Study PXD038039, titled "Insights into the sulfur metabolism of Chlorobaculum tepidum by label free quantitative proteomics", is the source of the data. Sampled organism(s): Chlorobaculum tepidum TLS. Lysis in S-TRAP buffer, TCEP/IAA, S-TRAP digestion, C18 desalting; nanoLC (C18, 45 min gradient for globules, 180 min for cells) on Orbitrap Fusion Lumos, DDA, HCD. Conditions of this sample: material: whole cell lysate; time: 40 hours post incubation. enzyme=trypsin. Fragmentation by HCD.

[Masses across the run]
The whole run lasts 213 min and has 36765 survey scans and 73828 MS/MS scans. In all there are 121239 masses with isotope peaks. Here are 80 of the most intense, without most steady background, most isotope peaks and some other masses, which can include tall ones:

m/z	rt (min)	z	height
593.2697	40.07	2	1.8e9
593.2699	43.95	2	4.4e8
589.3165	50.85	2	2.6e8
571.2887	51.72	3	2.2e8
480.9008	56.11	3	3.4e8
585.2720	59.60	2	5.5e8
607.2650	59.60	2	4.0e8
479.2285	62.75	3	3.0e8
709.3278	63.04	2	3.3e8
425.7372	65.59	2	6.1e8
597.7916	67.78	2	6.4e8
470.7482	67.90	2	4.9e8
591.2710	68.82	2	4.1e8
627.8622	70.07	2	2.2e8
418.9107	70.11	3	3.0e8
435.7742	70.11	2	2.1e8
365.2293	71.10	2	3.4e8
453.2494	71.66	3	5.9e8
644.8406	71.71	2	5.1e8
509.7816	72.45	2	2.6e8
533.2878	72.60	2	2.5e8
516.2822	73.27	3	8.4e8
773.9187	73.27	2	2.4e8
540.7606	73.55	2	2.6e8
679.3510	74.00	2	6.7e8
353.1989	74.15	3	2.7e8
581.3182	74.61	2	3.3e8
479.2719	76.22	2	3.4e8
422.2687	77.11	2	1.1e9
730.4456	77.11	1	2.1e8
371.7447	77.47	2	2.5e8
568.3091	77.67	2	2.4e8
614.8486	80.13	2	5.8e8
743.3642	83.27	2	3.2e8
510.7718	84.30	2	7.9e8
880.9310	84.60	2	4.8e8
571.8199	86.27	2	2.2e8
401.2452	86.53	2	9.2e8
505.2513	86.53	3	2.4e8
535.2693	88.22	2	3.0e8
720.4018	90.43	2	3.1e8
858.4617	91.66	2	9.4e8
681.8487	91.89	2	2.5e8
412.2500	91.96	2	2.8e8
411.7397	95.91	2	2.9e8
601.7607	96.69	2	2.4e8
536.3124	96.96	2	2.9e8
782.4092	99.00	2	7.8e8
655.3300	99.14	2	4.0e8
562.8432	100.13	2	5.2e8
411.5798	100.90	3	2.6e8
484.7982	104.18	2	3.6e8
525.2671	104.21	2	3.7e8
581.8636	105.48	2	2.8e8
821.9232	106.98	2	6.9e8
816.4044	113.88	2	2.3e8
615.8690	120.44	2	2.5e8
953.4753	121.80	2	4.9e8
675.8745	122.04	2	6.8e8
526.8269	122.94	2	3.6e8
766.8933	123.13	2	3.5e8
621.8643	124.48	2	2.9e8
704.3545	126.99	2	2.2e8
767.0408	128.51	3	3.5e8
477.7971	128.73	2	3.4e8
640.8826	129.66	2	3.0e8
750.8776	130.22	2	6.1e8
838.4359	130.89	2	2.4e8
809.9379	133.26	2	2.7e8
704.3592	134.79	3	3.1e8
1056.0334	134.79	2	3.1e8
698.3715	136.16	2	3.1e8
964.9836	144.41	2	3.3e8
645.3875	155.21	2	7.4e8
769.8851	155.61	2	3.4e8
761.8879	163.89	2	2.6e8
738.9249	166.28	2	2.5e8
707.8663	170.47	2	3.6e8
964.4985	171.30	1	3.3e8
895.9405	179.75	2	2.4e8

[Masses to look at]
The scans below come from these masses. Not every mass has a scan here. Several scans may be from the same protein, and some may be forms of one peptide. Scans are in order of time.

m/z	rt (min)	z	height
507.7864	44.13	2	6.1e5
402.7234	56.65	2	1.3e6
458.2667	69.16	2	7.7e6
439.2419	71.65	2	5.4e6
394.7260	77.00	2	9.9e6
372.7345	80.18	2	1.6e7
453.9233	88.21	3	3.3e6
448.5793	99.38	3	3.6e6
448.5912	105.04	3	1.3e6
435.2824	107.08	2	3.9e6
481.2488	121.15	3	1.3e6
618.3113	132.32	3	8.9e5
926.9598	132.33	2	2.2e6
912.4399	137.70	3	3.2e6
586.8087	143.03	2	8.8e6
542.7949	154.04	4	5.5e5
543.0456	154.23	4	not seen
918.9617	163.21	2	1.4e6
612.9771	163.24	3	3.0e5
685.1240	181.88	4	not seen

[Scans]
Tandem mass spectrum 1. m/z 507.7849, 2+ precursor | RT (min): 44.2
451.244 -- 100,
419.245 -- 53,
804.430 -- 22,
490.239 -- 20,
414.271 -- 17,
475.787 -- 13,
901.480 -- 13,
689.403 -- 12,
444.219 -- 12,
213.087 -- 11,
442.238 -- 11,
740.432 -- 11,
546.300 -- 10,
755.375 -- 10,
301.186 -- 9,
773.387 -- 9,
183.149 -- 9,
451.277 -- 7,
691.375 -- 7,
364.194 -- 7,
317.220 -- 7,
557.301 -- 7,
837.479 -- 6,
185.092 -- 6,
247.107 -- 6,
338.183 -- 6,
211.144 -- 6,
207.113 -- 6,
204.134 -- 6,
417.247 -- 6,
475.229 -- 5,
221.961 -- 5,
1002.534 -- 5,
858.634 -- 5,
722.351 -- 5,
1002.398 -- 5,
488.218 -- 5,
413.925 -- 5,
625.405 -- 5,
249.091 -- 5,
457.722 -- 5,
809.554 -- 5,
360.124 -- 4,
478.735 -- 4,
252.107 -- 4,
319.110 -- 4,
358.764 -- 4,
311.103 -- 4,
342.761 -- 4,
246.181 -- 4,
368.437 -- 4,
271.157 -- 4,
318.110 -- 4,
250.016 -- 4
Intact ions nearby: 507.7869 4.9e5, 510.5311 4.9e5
Best candidate: LPDM(ox)KPAVK
P(correct): 0.99
Competing matches: none
Protein: Thioesterase domain-containing protein (CT2140, Q8KAL6)
Matched peaks: 451.244: y8++, 419.245: y8-CH4SO++, 804.430: y7, 414.271: y4, 475.787: parent-CH4SO++, 901.480: y8, 689.403: y6, 442.238: y8-H2O++, 740.432: y7-CH4SO, 183.149: a2, 317.220: y3, 837.479: y8-CH4SO, 211.144: b2, 488.218: internal-PDM(ox)K, 625.405: y6-CH4SO, 360.124: internal-PDM(ox), 246.181: y2

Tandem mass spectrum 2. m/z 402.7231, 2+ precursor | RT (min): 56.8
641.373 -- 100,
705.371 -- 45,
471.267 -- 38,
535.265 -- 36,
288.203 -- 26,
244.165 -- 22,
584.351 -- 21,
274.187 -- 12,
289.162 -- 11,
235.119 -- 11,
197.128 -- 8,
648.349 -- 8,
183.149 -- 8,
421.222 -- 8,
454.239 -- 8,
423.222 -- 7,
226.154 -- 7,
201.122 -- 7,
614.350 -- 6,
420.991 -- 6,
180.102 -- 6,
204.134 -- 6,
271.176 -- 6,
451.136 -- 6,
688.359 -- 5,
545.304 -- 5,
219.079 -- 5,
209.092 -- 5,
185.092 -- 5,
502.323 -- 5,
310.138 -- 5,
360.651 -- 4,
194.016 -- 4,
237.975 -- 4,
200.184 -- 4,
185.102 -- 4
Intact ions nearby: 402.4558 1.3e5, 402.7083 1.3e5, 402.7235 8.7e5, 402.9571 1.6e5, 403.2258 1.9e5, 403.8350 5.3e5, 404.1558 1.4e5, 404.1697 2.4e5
Best candidate: VGLNM(ox)VR
P(correct): 0.99
Competing matches: none
Protein: Thioesterase domain-containing protein (CT2140, Q8KAL6)
Matched peaks: 641.373: y6-CH4SO, 705.371: y6, 471.267: y4-CH4SO, 535.265: y4, 584.351: y5-CH4SO, 274.187: y2, 648.349: y5, 421.222: y3

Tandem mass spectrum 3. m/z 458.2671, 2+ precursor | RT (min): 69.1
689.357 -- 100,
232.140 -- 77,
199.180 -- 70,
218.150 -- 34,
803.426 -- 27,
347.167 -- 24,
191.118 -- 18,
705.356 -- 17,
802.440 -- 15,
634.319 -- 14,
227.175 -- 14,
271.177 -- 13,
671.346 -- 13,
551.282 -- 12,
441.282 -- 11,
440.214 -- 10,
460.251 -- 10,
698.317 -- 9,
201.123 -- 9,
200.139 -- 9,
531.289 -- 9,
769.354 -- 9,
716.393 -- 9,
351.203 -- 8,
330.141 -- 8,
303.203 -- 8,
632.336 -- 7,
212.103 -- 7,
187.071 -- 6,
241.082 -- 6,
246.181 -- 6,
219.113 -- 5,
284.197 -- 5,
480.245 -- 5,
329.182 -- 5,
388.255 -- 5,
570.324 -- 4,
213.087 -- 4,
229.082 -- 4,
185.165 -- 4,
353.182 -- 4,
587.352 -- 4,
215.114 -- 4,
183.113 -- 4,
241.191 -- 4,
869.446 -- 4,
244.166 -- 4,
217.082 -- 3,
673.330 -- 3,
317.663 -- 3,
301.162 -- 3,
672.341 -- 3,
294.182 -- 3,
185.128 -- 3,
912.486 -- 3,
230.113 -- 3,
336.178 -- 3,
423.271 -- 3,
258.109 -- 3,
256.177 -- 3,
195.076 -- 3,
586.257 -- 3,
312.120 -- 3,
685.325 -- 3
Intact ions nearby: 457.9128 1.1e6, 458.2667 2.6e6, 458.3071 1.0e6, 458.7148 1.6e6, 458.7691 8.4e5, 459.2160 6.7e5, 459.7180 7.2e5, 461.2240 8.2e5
Best candidate: IIGTALN(deam)GR
P(correct): 0.99
Competing matches: none
Protein: Thioesterase domain-containing protein (CT2140, Q8KAL6)
Matched peaks: 689.357: y7, 232.140: y2, 199.180: a2, 347.167: y3, 802.440: y8, 227.175: b2, 671.346: y7-H2O, 460.251: y4, 531.289: y5, 330.141: y3-NH3, 632.336: y6, 212.103: internal-GTA-H2O, 284.197: b3, 215.114: y2-NH3, 185.128: internal-AL, 230.113: internal-GTA, 336.178: y7-H2O++

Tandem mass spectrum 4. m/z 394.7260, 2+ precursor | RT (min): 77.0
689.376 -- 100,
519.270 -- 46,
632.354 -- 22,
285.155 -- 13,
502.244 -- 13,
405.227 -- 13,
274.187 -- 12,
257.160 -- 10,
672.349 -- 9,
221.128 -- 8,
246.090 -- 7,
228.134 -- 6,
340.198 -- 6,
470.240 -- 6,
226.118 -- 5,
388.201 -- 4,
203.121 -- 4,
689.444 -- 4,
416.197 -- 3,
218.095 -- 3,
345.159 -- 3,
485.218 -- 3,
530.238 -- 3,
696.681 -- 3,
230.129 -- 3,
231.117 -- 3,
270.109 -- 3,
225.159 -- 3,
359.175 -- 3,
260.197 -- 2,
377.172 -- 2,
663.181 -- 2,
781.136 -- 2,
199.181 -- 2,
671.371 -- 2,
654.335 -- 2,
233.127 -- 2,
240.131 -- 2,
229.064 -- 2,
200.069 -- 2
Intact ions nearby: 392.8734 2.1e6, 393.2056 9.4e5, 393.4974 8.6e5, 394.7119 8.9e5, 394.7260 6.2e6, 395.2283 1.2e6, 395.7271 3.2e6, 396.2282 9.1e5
Against scan 2, the neutral mass is about 15.99 Da lighter. Recurring here: scan 2's y2. Shifted by that mass: that scan's y3 to 405.227, y4 to 519.270, y5 to 632.354, y6 to 689.376.
Best candidate: VGLNMVR
P(correct): 0.99
Competing matches: none
Protein: Thioesterase domain-containing protein (CT2140, Q8KAL6)
Matched peaks: 689.376: y6, 519.270: y4, 632.354: y5, 285.155: internal-GLN, 502.244: y4-NH3, 405.227: y3, 274.187: y2, 257.160: y2-NH3, 672.349: y6-NH3, 246.090: internal-NM, 228.134: internal-LN, 388.201: y3-NH3, 203.121: internal-MV-CO, 416.197: internal-GLNM, 218.095: internal-NM-CO, 345.159: internal-NMV, 231.117: internal-MV, 359.175: internal-LNM

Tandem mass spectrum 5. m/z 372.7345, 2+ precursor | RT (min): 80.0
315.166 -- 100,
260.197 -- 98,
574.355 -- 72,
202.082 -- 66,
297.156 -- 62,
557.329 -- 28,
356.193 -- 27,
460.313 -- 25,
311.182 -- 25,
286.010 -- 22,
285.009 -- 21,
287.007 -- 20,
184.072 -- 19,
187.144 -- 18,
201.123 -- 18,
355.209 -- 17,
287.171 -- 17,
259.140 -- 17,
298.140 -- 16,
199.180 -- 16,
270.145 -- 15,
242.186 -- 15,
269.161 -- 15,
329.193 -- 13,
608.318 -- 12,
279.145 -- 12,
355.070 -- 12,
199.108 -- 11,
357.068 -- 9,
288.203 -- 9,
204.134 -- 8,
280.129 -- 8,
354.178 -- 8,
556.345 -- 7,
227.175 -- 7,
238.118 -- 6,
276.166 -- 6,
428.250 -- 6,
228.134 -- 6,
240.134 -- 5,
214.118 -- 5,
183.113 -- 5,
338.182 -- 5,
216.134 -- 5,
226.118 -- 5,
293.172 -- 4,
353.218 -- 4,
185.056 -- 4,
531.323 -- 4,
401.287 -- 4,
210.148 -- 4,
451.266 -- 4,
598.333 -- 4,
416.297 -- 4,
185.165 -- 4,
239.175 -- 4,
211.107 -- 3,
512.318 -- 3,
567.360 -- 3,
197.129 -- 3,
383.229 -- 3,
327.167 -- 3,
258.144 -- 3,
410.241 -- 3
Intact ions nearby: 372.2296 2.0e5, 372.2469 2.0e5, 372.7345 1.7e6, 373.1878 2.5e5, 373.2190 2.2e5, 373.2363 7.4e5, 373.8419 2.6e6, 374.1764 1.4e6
Best candidate: NSIAVLK
P(correct): 0.25
Competing matches: GLNSIIK 0.20; SNIIGLK 0.05; none of these 0.50
Another sequence also explains some of the peaks.
Matched peaks for the first candidate: 315.166: b3, 260.197: y2, 202.082: b2, 297.156: b3-H2O, 184.072: b2-H2O, 287.171: a3, 298.140: b3-NH3, 242.186: y2-H2O, 185.056: b2-NH3

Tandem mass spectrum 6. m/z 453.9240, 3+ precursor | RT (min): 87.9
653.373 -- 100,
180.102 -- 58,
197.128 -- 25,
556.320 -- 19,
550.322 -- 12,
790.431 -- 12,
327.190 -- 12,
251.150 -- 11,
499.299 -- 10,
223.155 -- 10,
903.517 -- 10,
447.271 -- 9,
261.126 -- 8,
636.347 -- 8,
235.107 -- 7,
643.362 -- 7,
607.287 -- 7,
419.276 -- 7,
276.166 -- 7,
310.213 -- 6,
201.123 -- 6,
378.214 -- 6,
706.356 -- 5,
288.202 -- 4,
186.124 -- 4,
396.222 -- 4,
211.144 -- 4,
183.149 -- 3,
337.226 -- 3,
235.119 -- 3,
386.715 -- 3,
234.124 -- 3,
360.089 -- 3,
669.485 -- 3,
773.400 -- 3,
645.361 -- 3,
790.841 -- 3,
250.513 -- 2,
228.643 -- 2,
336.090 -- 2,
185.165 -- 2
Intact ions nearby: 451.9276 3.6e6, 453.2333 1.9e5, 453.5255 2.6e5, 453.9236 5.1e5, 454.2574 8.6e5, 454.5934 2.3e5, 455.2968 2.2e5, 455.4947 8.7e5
Best candidate: LM(ox)PVLHPGPINR
P(correct): 0.99
Competing matches: none
Protein: Aspartate carbamoyltransferase catalytic subunit (pyrB, Q8KBI7)
Matched peaks: 653.373: y6, 197.128: b2-CH4SO, 556.320: y5, 550.322: y10++, 790.431: y7, 327.190: y6++, 251.150: internal-LH, 499.299: y4, 223.155: internal-LH-CO, 903.517: y8, 447.271: internal-PVLH, 261.126: b2, 636.347: y6-NH3, 310.213: internal-PVL, 211.144: internal-PI, 183.149: internal-PI-CO, 235.119: internal-HP, 773.400: y7-NH3

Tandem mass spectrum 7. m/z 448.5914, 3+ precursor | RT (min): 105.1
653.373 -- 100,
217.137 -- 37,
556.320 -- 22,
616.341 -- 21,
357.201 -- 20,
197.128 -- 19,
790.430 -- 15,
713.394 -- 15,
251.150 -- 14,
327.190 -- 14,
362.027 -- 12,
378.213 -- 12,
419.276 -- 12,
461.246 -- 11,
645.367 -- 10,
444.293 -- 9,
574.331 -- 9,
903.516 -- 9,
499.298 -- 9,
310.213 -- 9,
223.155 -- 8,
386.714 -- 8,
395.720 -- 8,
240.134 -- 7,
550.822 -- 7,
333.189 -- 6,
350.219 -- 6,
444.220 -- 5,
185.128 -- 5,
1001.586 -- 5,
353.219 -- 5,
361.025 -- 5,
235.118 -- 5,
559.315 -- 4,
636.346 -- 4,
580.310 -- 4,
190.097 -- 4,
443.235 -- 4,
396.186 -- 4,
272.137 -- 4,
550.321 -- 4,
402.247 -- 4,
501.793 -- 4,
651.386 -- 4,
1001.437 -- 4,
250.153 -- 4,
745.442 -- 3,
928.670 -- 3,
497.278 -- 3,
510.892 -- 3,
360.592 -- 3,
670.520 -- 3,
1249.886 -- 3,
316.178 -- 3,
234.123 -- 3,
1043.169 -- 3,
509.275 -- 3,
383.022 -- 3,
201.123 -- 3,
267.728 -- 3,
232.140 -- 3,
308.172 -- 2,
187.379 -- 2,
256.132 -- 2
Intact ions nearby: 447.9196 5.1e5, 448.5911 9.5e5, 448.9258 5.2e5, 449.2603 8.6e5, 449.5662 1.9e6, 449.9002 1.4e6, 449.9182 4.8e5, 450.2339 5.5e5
Against scan 6, the neutral mass is about 16.00 Da lighter. Shared peaks include scan 6's y4, y5, y6, y6++, y7, y8 and y10++.
Best candidate: LMPVLHPGPINR
P(correct): 0.99
Competing matches: none
Protein: Aspartate carbamoyltransferase catalytic subunit (pyrB, Q8KBI7)
Matched peaks: 653.373: y6, 217.137: a2, 556.320: y5, 197.128: internal-PV, 790.430: y7, 251.150: internal-LH, 327.190: y6++, 903.516: y8, 499.298: y4, 310.213: internal-PVL, 223.155: internal-LH-CO, 395.720: y7++, 350.219: internal-VLH, 235.118: internal-HP, 636.346: y6-NH3, 272.137: y2-NH3, 550.321: y10++, 402.247: y3, 501.793: y9++, 250.153: y4++

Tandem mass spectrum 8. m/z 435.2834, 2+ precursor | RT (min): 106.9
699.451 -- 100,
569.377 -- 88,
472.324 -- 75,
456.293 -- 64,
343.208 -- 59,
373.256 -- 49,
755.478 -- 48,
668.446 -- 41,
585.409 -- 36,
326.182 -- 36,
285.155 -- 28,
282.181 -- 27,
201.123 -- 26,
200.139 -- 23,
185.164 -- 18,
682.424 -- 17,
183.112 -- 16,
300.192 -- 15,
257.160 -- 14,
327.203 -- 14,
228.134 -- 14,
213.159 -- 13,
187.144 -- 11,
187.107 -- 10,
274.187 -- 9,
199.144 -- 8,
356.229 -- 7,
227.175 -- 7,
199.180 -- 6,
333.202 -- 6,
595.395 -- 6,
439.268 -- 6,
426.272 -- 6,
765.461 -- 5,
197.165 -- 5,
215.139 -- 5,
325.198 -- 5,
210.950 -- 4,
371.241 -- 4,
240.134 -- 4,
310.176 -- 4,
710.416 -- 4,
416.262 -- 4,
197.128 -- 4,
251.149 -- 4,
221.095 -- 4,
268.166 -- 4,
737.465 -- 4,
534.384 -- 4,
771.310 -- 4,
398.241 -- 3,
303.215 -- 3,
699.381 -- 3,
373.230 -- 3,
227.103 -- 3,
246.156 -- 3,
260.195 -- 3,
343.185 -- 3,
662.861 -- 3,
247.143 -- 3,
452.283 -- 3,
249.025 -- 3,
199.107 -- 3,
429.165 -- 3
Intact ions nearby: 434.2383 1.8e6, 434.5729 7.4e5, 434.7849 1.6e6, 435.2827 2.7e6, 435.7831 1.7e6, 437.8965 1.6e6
Best candidate: GINLVVVR
P(correct): 0.90
Competing matches: none
Protein: Thioesterase domain-containing protein (CT2140, Q8KAL6)
Matched peaks: 699.451: y6, 472.324: y4, 373.256: y3, 585.409: y5, 285.155: b3, 682.424: y6-NH3, 257.160: a3, 327.203: internal-NLV, 274.187: y2, 356.229: y3-NH3, 426.272: parent-H2O++, 398.241: b4
Likely co-fragmented peptide: LSVLLPAR (2+), giving 201.123: b2, 246.156: y2, 300.192: b3, 343.208: y3, 456.293: y4, 569.377: y5, 668.446: y6, 755.478: y7

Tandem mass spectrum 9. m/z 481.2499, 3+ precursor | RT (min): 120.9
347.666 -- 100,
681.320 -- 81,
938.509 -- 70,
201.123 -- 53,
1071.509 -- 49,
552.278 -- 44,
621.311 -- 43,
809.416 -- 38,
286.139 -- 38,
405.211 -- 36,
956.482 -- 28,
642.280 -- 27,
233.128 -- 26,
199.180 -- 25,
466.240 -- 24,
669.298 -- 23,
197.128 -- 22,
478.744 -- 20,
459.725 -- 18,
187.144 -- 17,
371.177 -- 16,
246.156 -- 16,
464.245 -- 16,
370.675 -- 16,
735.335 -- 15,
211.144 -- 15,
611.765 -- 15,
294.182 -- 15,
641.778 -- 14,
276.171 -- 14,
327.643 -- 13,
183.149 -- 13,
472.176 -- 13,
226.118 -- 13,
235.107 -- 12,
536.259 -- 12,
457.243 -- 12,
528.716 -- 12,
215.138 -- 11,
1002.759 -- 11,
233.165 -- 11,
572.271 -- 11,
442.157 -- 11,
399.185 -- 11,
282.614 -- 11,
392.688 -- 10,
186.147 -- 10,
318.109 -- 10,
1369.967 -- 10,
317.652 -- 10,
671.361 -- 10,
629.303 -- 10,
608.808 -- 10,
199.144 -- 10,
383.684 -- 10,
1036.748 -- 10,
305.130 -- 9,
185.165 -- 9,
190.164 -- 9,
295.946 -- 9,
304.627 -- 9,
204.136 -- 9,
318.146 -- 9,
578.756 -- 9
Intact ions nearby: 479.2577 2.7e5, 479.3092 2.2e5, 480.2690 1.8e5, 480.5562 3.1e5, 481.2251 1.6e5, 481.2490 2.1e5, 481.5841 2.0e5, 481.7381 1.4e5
Best candidate: TVGIDFKEFTER
P(correct): 0.99
Competing matches: none
Protein: Thioesterase domain-containing protein (CT2140, Q8KAL6)
Matched peaks: 681.320: y5, 201.123: b2, 1071.509: y8, 552.278: y4, 621.311: y10++, 809.416: y6, 286.139: internal-GID, 405.211: y3, 956.482: y7, 478.744: y7++, 536.259: y8++

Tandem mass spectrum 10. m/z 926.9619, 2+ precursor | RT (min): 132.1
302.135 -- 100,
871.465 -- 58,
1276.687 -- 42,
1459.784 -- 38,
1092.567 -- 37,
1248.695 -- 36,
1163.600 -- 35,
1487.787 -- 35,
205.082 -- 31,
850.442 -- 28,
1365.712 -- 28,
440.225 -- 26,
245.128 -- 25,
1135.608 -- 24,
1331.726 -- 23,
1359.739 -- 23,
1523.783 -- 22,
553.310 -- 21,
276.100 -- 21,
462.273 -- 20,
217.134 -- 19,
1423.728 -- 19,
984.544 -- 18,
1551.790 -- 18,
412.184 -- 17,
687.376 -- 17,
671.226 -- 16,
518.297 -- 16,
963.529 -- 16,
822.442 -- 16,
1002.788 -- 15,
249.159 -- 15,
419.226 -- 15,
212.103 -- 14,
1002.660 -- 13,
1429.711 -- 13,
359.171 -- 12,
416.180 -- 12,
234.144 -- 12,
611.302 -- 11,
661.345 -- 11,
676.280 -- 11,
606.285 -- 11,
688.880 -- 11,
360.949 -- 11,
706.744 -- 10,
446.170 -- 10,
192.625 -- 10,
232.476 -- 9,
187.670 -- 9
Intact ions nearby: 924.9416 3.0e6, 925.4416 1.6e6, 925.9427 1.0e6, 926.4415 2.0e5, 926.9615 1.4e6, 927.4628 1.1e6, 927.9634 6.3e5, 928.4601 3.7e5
Best candidate: GRPEIPAELEALM(ox)QPGE
P(correct): 0.99
Competing matches: none
Protein: Thioesterase domain-containing protein (CT2140, Q8KAL6)
Matched peaks: 302.135: y3, 1276.687: b12, 1092.567: b10, 1248.695: a12, 1163.600: b11, 1487.787: b14-CH4SO, 205.082: y2, 850.442: b8, 440.225: b4, 1135.608: a11, 1523.783: a14, 553.310: b5, 1423.728: b13, 1551.790: b14, 412.184: y4-H2O, 963.529: b9, 822.442: a8, 611.302: internal-PAELEA
Likely co-fragmented peptide: YIFPNSM(ox)LPSPSQISR (2+), giving 687.376: y6, 871.465: y8, 984.544: y9, 1429.711: y13

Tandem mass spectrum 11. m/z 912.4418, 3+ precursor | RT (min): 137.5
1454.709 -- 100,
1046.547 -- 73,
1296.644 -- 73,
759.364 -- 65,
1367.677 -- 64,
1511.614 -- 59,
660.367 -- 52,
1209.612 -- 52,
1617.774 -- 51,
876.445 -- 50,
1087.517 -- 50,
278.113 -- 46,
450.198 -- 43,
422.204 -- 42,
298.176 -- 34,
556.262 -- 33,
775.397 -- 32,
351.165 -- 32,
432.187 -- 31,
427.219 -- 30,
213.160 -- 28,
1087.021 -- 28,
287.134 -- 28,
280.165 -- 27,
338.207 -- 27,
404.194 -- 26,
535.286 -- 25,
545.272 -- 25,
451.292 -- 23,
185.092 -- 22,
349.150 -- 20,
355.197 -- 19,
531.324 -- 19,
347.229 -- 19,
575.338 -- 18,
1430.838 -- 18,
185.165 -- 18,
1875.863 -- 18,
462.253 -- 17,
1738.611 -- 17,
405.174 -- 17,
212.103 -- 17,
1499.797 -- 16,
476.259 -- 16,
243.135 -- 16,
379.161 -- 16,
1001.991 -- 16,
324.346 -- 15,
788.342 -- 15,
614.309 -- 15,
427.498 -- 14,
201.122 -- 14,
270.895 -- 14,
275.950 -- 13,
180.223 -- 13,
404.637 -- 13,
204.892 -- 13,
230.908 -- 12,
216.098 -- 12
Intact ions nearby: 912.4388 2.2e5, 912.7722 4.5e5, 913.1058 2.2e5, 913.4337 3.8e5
Best candidate: ATGGYIPSLEEYSASYGLTDEKLDR
P(correct): 0.99
Competing matches: none
Protein: Aspartate carbamoyltransferase catalytic subunit (pyrB, Q8KBI7)
Matched peaks: 1454.709: y13, 1046.547: y9, 1296.644: y11, 1367.677: y12, 660.367: y5, 1209.612: y10, 1617.774: y14, 876.445: y7, 1087.517: y19++ isotope, 278.113: internal-GGY, 450.198: b5, 422.204: a5, 298.176: internal-IPS, 556.262: internal-PSLEE, 775.397: y6, 432.187: b5-H2O, 427.219: internal-PSLE, 1087.021: y19++, 287.134: b4, 280.165: internal-IPS-H2O, 545.272: b6-H2O, 185.092: internal-PS, 531.324: y4, 1875.863: y16, 212.103: b3-H2O, 243.135: internal-LE, 379.161: internal-TGGY, 201.122: internal-SL, 216.098: internal-TGG

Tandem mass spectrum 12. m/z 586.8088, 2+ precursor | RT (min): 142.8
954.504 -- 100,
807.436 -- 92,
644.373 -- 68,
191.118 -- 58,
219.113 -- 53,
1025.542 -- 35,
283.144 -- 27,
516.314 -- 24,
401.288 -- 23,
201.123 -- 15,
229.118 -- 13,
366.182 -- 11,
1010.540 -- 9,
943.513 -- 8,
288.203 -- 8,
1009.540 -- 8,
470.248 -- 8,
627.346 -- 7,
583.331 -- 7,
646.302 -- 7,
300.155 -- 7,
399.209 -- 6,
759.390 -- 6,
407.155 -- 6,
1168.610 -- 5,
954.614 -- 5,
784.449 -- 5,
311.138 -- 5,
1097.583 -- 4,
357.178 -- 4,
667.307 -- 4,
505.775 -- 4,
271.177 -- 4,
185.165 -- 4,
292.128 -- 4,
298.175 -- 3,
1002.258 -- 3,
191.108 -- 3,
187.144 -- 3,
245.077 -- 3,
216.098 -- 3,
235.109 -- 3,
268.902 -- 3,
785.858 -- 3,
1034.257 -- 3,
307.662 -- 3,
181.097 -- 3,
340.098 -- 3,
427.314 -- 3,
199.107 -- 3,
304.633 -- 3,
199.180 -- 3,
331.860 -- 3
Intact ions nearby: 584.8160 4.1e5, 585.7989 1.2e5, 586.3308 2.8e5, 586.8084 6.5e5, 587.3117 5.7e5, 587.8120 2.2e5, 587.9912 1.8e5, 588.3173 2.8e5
Best candidate: FAFYQDILR
P(correct): 0.99
Competing matches: none
Protein: Thioesterase domain-containing protein (CT2140, Q8KAL6)
Matched peaks: 954.504: y7, 807.436: y6, 644.373: y5, 191.118: a2, 219.113: b2, 1025.542: y8, 283.144: internal-FY-CO, 516.314: y4, 401.288: y3, 201.123: internal-DI-CO, 229.118: internal-DI, 366.182: b3, 288.203: y2, 627.346: y5-NH3, 407.155: internal-YQD, 311.138: internal-FY, 357.178: internal-QDI, 271.177: y2-NH3, 292.128: internal-YQ

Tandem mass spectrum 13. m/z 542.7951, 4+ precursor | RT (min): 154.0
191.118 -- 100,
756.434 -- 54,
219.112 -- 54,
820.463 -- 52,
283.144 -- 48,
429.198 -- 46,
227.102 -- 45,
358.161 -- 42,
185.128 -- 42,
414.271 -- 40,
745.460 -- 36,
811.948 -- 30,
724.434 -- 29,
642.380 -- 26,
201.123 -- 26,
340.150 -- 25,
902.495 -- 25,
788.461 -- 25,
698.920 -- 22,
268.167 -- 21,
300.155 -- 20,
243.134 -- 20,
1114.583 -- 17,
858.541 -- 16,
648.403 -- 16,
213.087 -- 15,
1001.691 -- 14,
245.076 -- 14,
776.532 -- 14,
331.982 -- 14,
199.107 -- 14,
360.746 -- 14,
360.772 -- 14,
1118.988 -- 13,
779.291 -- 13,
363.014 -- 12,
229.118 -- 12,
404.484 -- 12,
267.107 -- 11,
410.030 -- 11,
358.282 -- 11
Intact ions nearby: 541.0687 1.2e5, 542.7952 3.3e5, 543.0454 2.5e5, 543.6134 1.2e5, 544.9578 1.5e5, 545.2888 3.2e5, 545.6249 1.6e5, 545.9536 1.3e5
Best candidate: FAFYQDILRLPDM(ox)KPAVK
P(correct): 0.90
Competing matches: none
Protein: Thioesterase domain-containing protein (CT2140, Q8KAL6)
Matched peaks: 191.118: a2, 756.434: y13++, 219.112: b2, 820.463: y14++, 414.271: y4, 811.948: y14-NH3++, 724.434: y13-CH4SO++, 642.380: y11++, 788.461: y14-CH4SO++, 698.920: y12++, 268.167: internal-PAV

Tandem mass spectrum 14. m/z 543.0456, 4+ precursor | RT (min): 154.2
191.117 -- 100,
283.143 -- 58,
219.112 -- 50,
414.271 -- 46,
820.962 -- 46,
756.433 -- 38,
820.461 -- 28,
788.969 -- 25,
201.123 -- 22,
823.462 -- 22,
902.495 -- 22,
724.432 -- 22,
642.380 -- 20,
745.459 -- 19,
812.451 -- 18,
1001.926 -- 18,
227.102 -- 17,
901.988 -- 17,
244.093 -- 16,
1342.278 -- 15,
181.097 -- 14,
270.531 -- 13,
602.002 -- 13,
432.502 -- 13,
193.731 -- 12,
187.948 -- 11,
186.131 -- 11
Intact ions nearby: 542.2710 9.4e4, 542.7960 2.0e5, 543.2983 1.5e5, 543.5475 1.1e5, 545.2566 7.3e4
Best candidate: FAFYQDILRLPDM(ox)KPAVK with an M+1 precursor
P(correct): 0.90
Competing matches: none
Protein: Thioesterase domain-containing protein (CT2140, Q8KAL6)
Matched peaks: 191.117: a2, 219.112: b2, 414.271: y4, 820.962: y14++ isotope, 756.433: y13++, 820.461: y14++, 902.495: y15++ isotope, 724.432: y13-CH4SO++, 642.380: y11++, 901.988: y15++, 244.093: internal-QD

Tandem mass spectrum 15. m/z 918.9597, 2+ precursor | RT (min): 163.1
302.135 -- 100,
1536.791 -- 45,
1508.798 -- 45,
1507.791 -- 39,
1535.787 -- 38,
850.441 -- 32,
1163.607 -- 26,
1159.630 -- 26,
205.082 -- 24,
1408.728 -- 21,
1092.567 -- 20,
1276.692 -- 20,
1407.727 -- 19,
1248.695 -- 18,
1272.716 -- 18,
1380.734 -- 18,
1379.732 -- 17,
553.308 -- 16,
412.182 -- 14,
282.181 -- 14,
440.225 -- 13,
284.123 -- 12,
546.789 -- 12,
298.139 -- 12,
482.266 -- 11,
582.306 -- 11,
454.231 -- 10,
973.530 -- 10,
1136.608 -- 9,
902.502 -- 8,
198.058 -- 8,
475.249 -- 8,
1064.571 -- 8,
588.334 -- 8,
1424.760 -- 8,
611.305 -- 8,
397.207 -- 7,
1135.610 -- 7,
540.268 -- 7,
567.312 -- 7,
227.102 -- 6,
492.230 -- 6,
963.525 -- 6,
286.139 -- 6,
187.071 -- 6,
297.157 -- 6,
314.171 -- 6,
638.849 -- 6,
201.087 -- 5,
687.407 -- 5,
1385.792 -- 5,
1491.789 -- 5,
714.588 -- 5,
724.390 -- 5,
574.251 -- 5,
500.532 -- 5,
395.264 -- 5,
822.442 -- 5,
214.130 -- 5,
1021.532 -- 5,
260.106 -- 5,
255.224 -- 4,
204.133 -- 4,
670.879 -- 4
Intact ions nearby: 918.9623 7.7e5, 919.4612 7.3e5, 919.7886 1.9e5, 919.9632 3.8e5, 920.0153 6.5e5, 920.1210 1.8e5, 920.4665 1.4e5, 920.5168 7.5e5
Against scan 10, this peptide measures about 16.00 Da lighter. Shared peaks include that scan's b5, b8, b9, b10, b11, b12, y2 and y3. Shifted by that mass: scan 10's b13 to 1407.727, b14 to 1535.787.
Best candidate: GRPEIPAELEALMQPGE
P(correct): 0.99
Competing matches: none
Protein: Thioesterase domain-containing protein (CT2140, Q8KAL6)
Matched peaks: 302.135: y3, 1536.791: b14 isotope, 1508.798: a14 isotope, 1507.791: a14, 1535.787: b14, 850.441: b8, 1163.607: b11, 205.082: y2, 1408.728: b13 isotope, 1092.567: b10, 1276.692: b12, 1407.727: b13, 1248.695: a12, 1380.734: a13 isotope, 1379.732: a13, 553.308: b5, 412.182: y4-H2O, 282.181: internal-IPA, 440.225: b4, 284.123: y3-H2O, 546.789: b10++, 298.139: internal-PAE, 482.266: b9++, 582.306: b11++, 1136.608: a11 isotope, 1064.571: a10, 611.305: internal-PAELEA, 1135.610: a11, 540.268: internal-PAELE, 227.102: internal-PE, 963.525: b9, 187.071: y2-H2O, 314.171: internal-AEL, 638.849: b12++, 201.087: internal-AE, 822.442: a8, 214.130: b2, 260.106: internal-MQ

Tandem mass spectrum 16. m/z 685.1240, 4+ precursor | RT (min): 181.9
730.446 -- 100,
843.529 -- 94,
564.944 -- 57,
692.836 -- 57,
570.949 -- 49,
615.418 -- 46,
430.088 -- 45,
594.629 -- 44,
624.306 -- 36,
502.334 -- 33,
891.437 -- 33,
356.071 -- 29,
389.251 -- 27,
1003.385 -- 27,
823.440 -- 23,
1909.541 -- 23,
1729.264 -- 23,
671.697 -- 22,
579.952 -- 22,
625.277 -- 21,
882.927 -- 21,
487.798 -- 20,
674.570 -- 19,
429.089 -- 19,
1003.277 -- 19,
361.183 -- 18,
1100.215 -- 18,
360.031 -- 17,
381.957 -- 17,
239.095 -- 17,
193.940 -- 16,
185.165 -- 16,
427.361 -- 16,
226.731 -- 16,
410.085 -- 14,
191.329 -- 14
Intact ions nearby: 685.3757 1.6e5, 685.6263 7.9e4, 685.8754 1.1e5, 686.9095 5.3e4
Best candidate: RPVINAGDGTHEHPTQALLDLLTLR
P(correct): 0.90
Competing matches: none
Protein: Aspartate carbamoyltransferase catalytic subunit (pyrB, Q8KBI7)
Matched peaks: 730.446: y6, 843.529: y7, 692.836: b13++, 570.949: b16+++, 615.418: y5, 594.629: b17+++, 624.306: b12++, 502.334: y4, 891.437: b17++, 389.251: y3, 823.440: b8, 882.927: b17-NH3++

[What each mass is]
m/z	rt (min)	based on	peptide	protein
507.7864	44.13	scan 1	LPDM(ox)KPAVK	Thioesterase domain-containing protein (Q8KAL6)
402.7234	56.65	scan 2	VGLNM(ox)VR	Thioesterase domain-containing protein (Q8KAL6)
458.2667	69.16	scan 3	IIGTALN(deam)GR	Thioesterase domain-containing protein (Q8KAL6)
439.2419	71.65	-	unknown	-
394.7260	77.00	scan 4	VGLNMVR	Thioesterase domain-containing protein (Q8KAL6)
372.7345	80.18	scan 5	NSIAVLK (only a guess)	-
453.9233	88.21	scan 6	LM(ox)PVLHPGPINR	pyrB
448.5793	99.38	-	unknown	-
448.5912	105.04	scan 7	LMPVLHPGPINR	pyrB
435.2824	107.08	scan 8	GINLVVVR	Thioesterase domain-containing protein (Q8KAL6)
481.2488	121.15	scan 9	TVGIDFKEFTER	Thioesterase domain-containing protein (Q8KAL6)
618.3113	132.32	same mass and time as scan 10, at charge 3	GRPEIPAELEALM(ox)QPGE	Thioesterase domain-containing protein (Q8KAL6)
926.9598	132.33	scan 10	GRPEIPAELEALM(ox)QPGE	Thioesterase domain-containing protein (Q8KAL6)
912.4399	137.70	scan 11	ATGGYIPSLEEYSASYGLTDEKLDR	pyrB
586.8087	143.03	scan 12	FAFYQDILR	Thioesterase domain-containing protein (Q8KAL6)
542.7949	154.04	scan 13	FAFYQDILRLPDM(ox)KPAVK	Thioesterase domain-containing protein (Q8KAL6)
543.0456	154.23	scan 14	FAFYQDILRLPDM(ox)KPAVK with an M+1 precursor	Thioesterase domain-containing protein (Q8KAL6)
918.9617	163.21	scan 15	GRPEIPAELEALMQPGE	Thioesterase domain-containing protein (Q8KAL6)
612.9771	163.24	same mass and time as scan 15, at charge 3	GRPEIPAELEALMQPGE	Thioesterase domain-containing protein (Q8KAL6)
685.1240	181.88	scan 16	RPVINAGDGTHEHPTQALLDLLTLR	pyrB

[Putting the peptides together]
- Scans 1, 2, 3, 4, 8, 9, 10, 12, 13, 14 and 15: 8 peptides of Thioesterase domain-containing protein (CT2140, Q8KAL6). These scans cover residues 44-63, 80-86, 92-109 and 112-137 of its 137 residues.
- Scans 6, 7, 11 and 16: 3 peptides of Aspartate carbamoyltransferase catalytic subunit (pyrB, Q8KBI7). These scans cover residues 121-145, 226-250 and 254-265 of its 308 residues.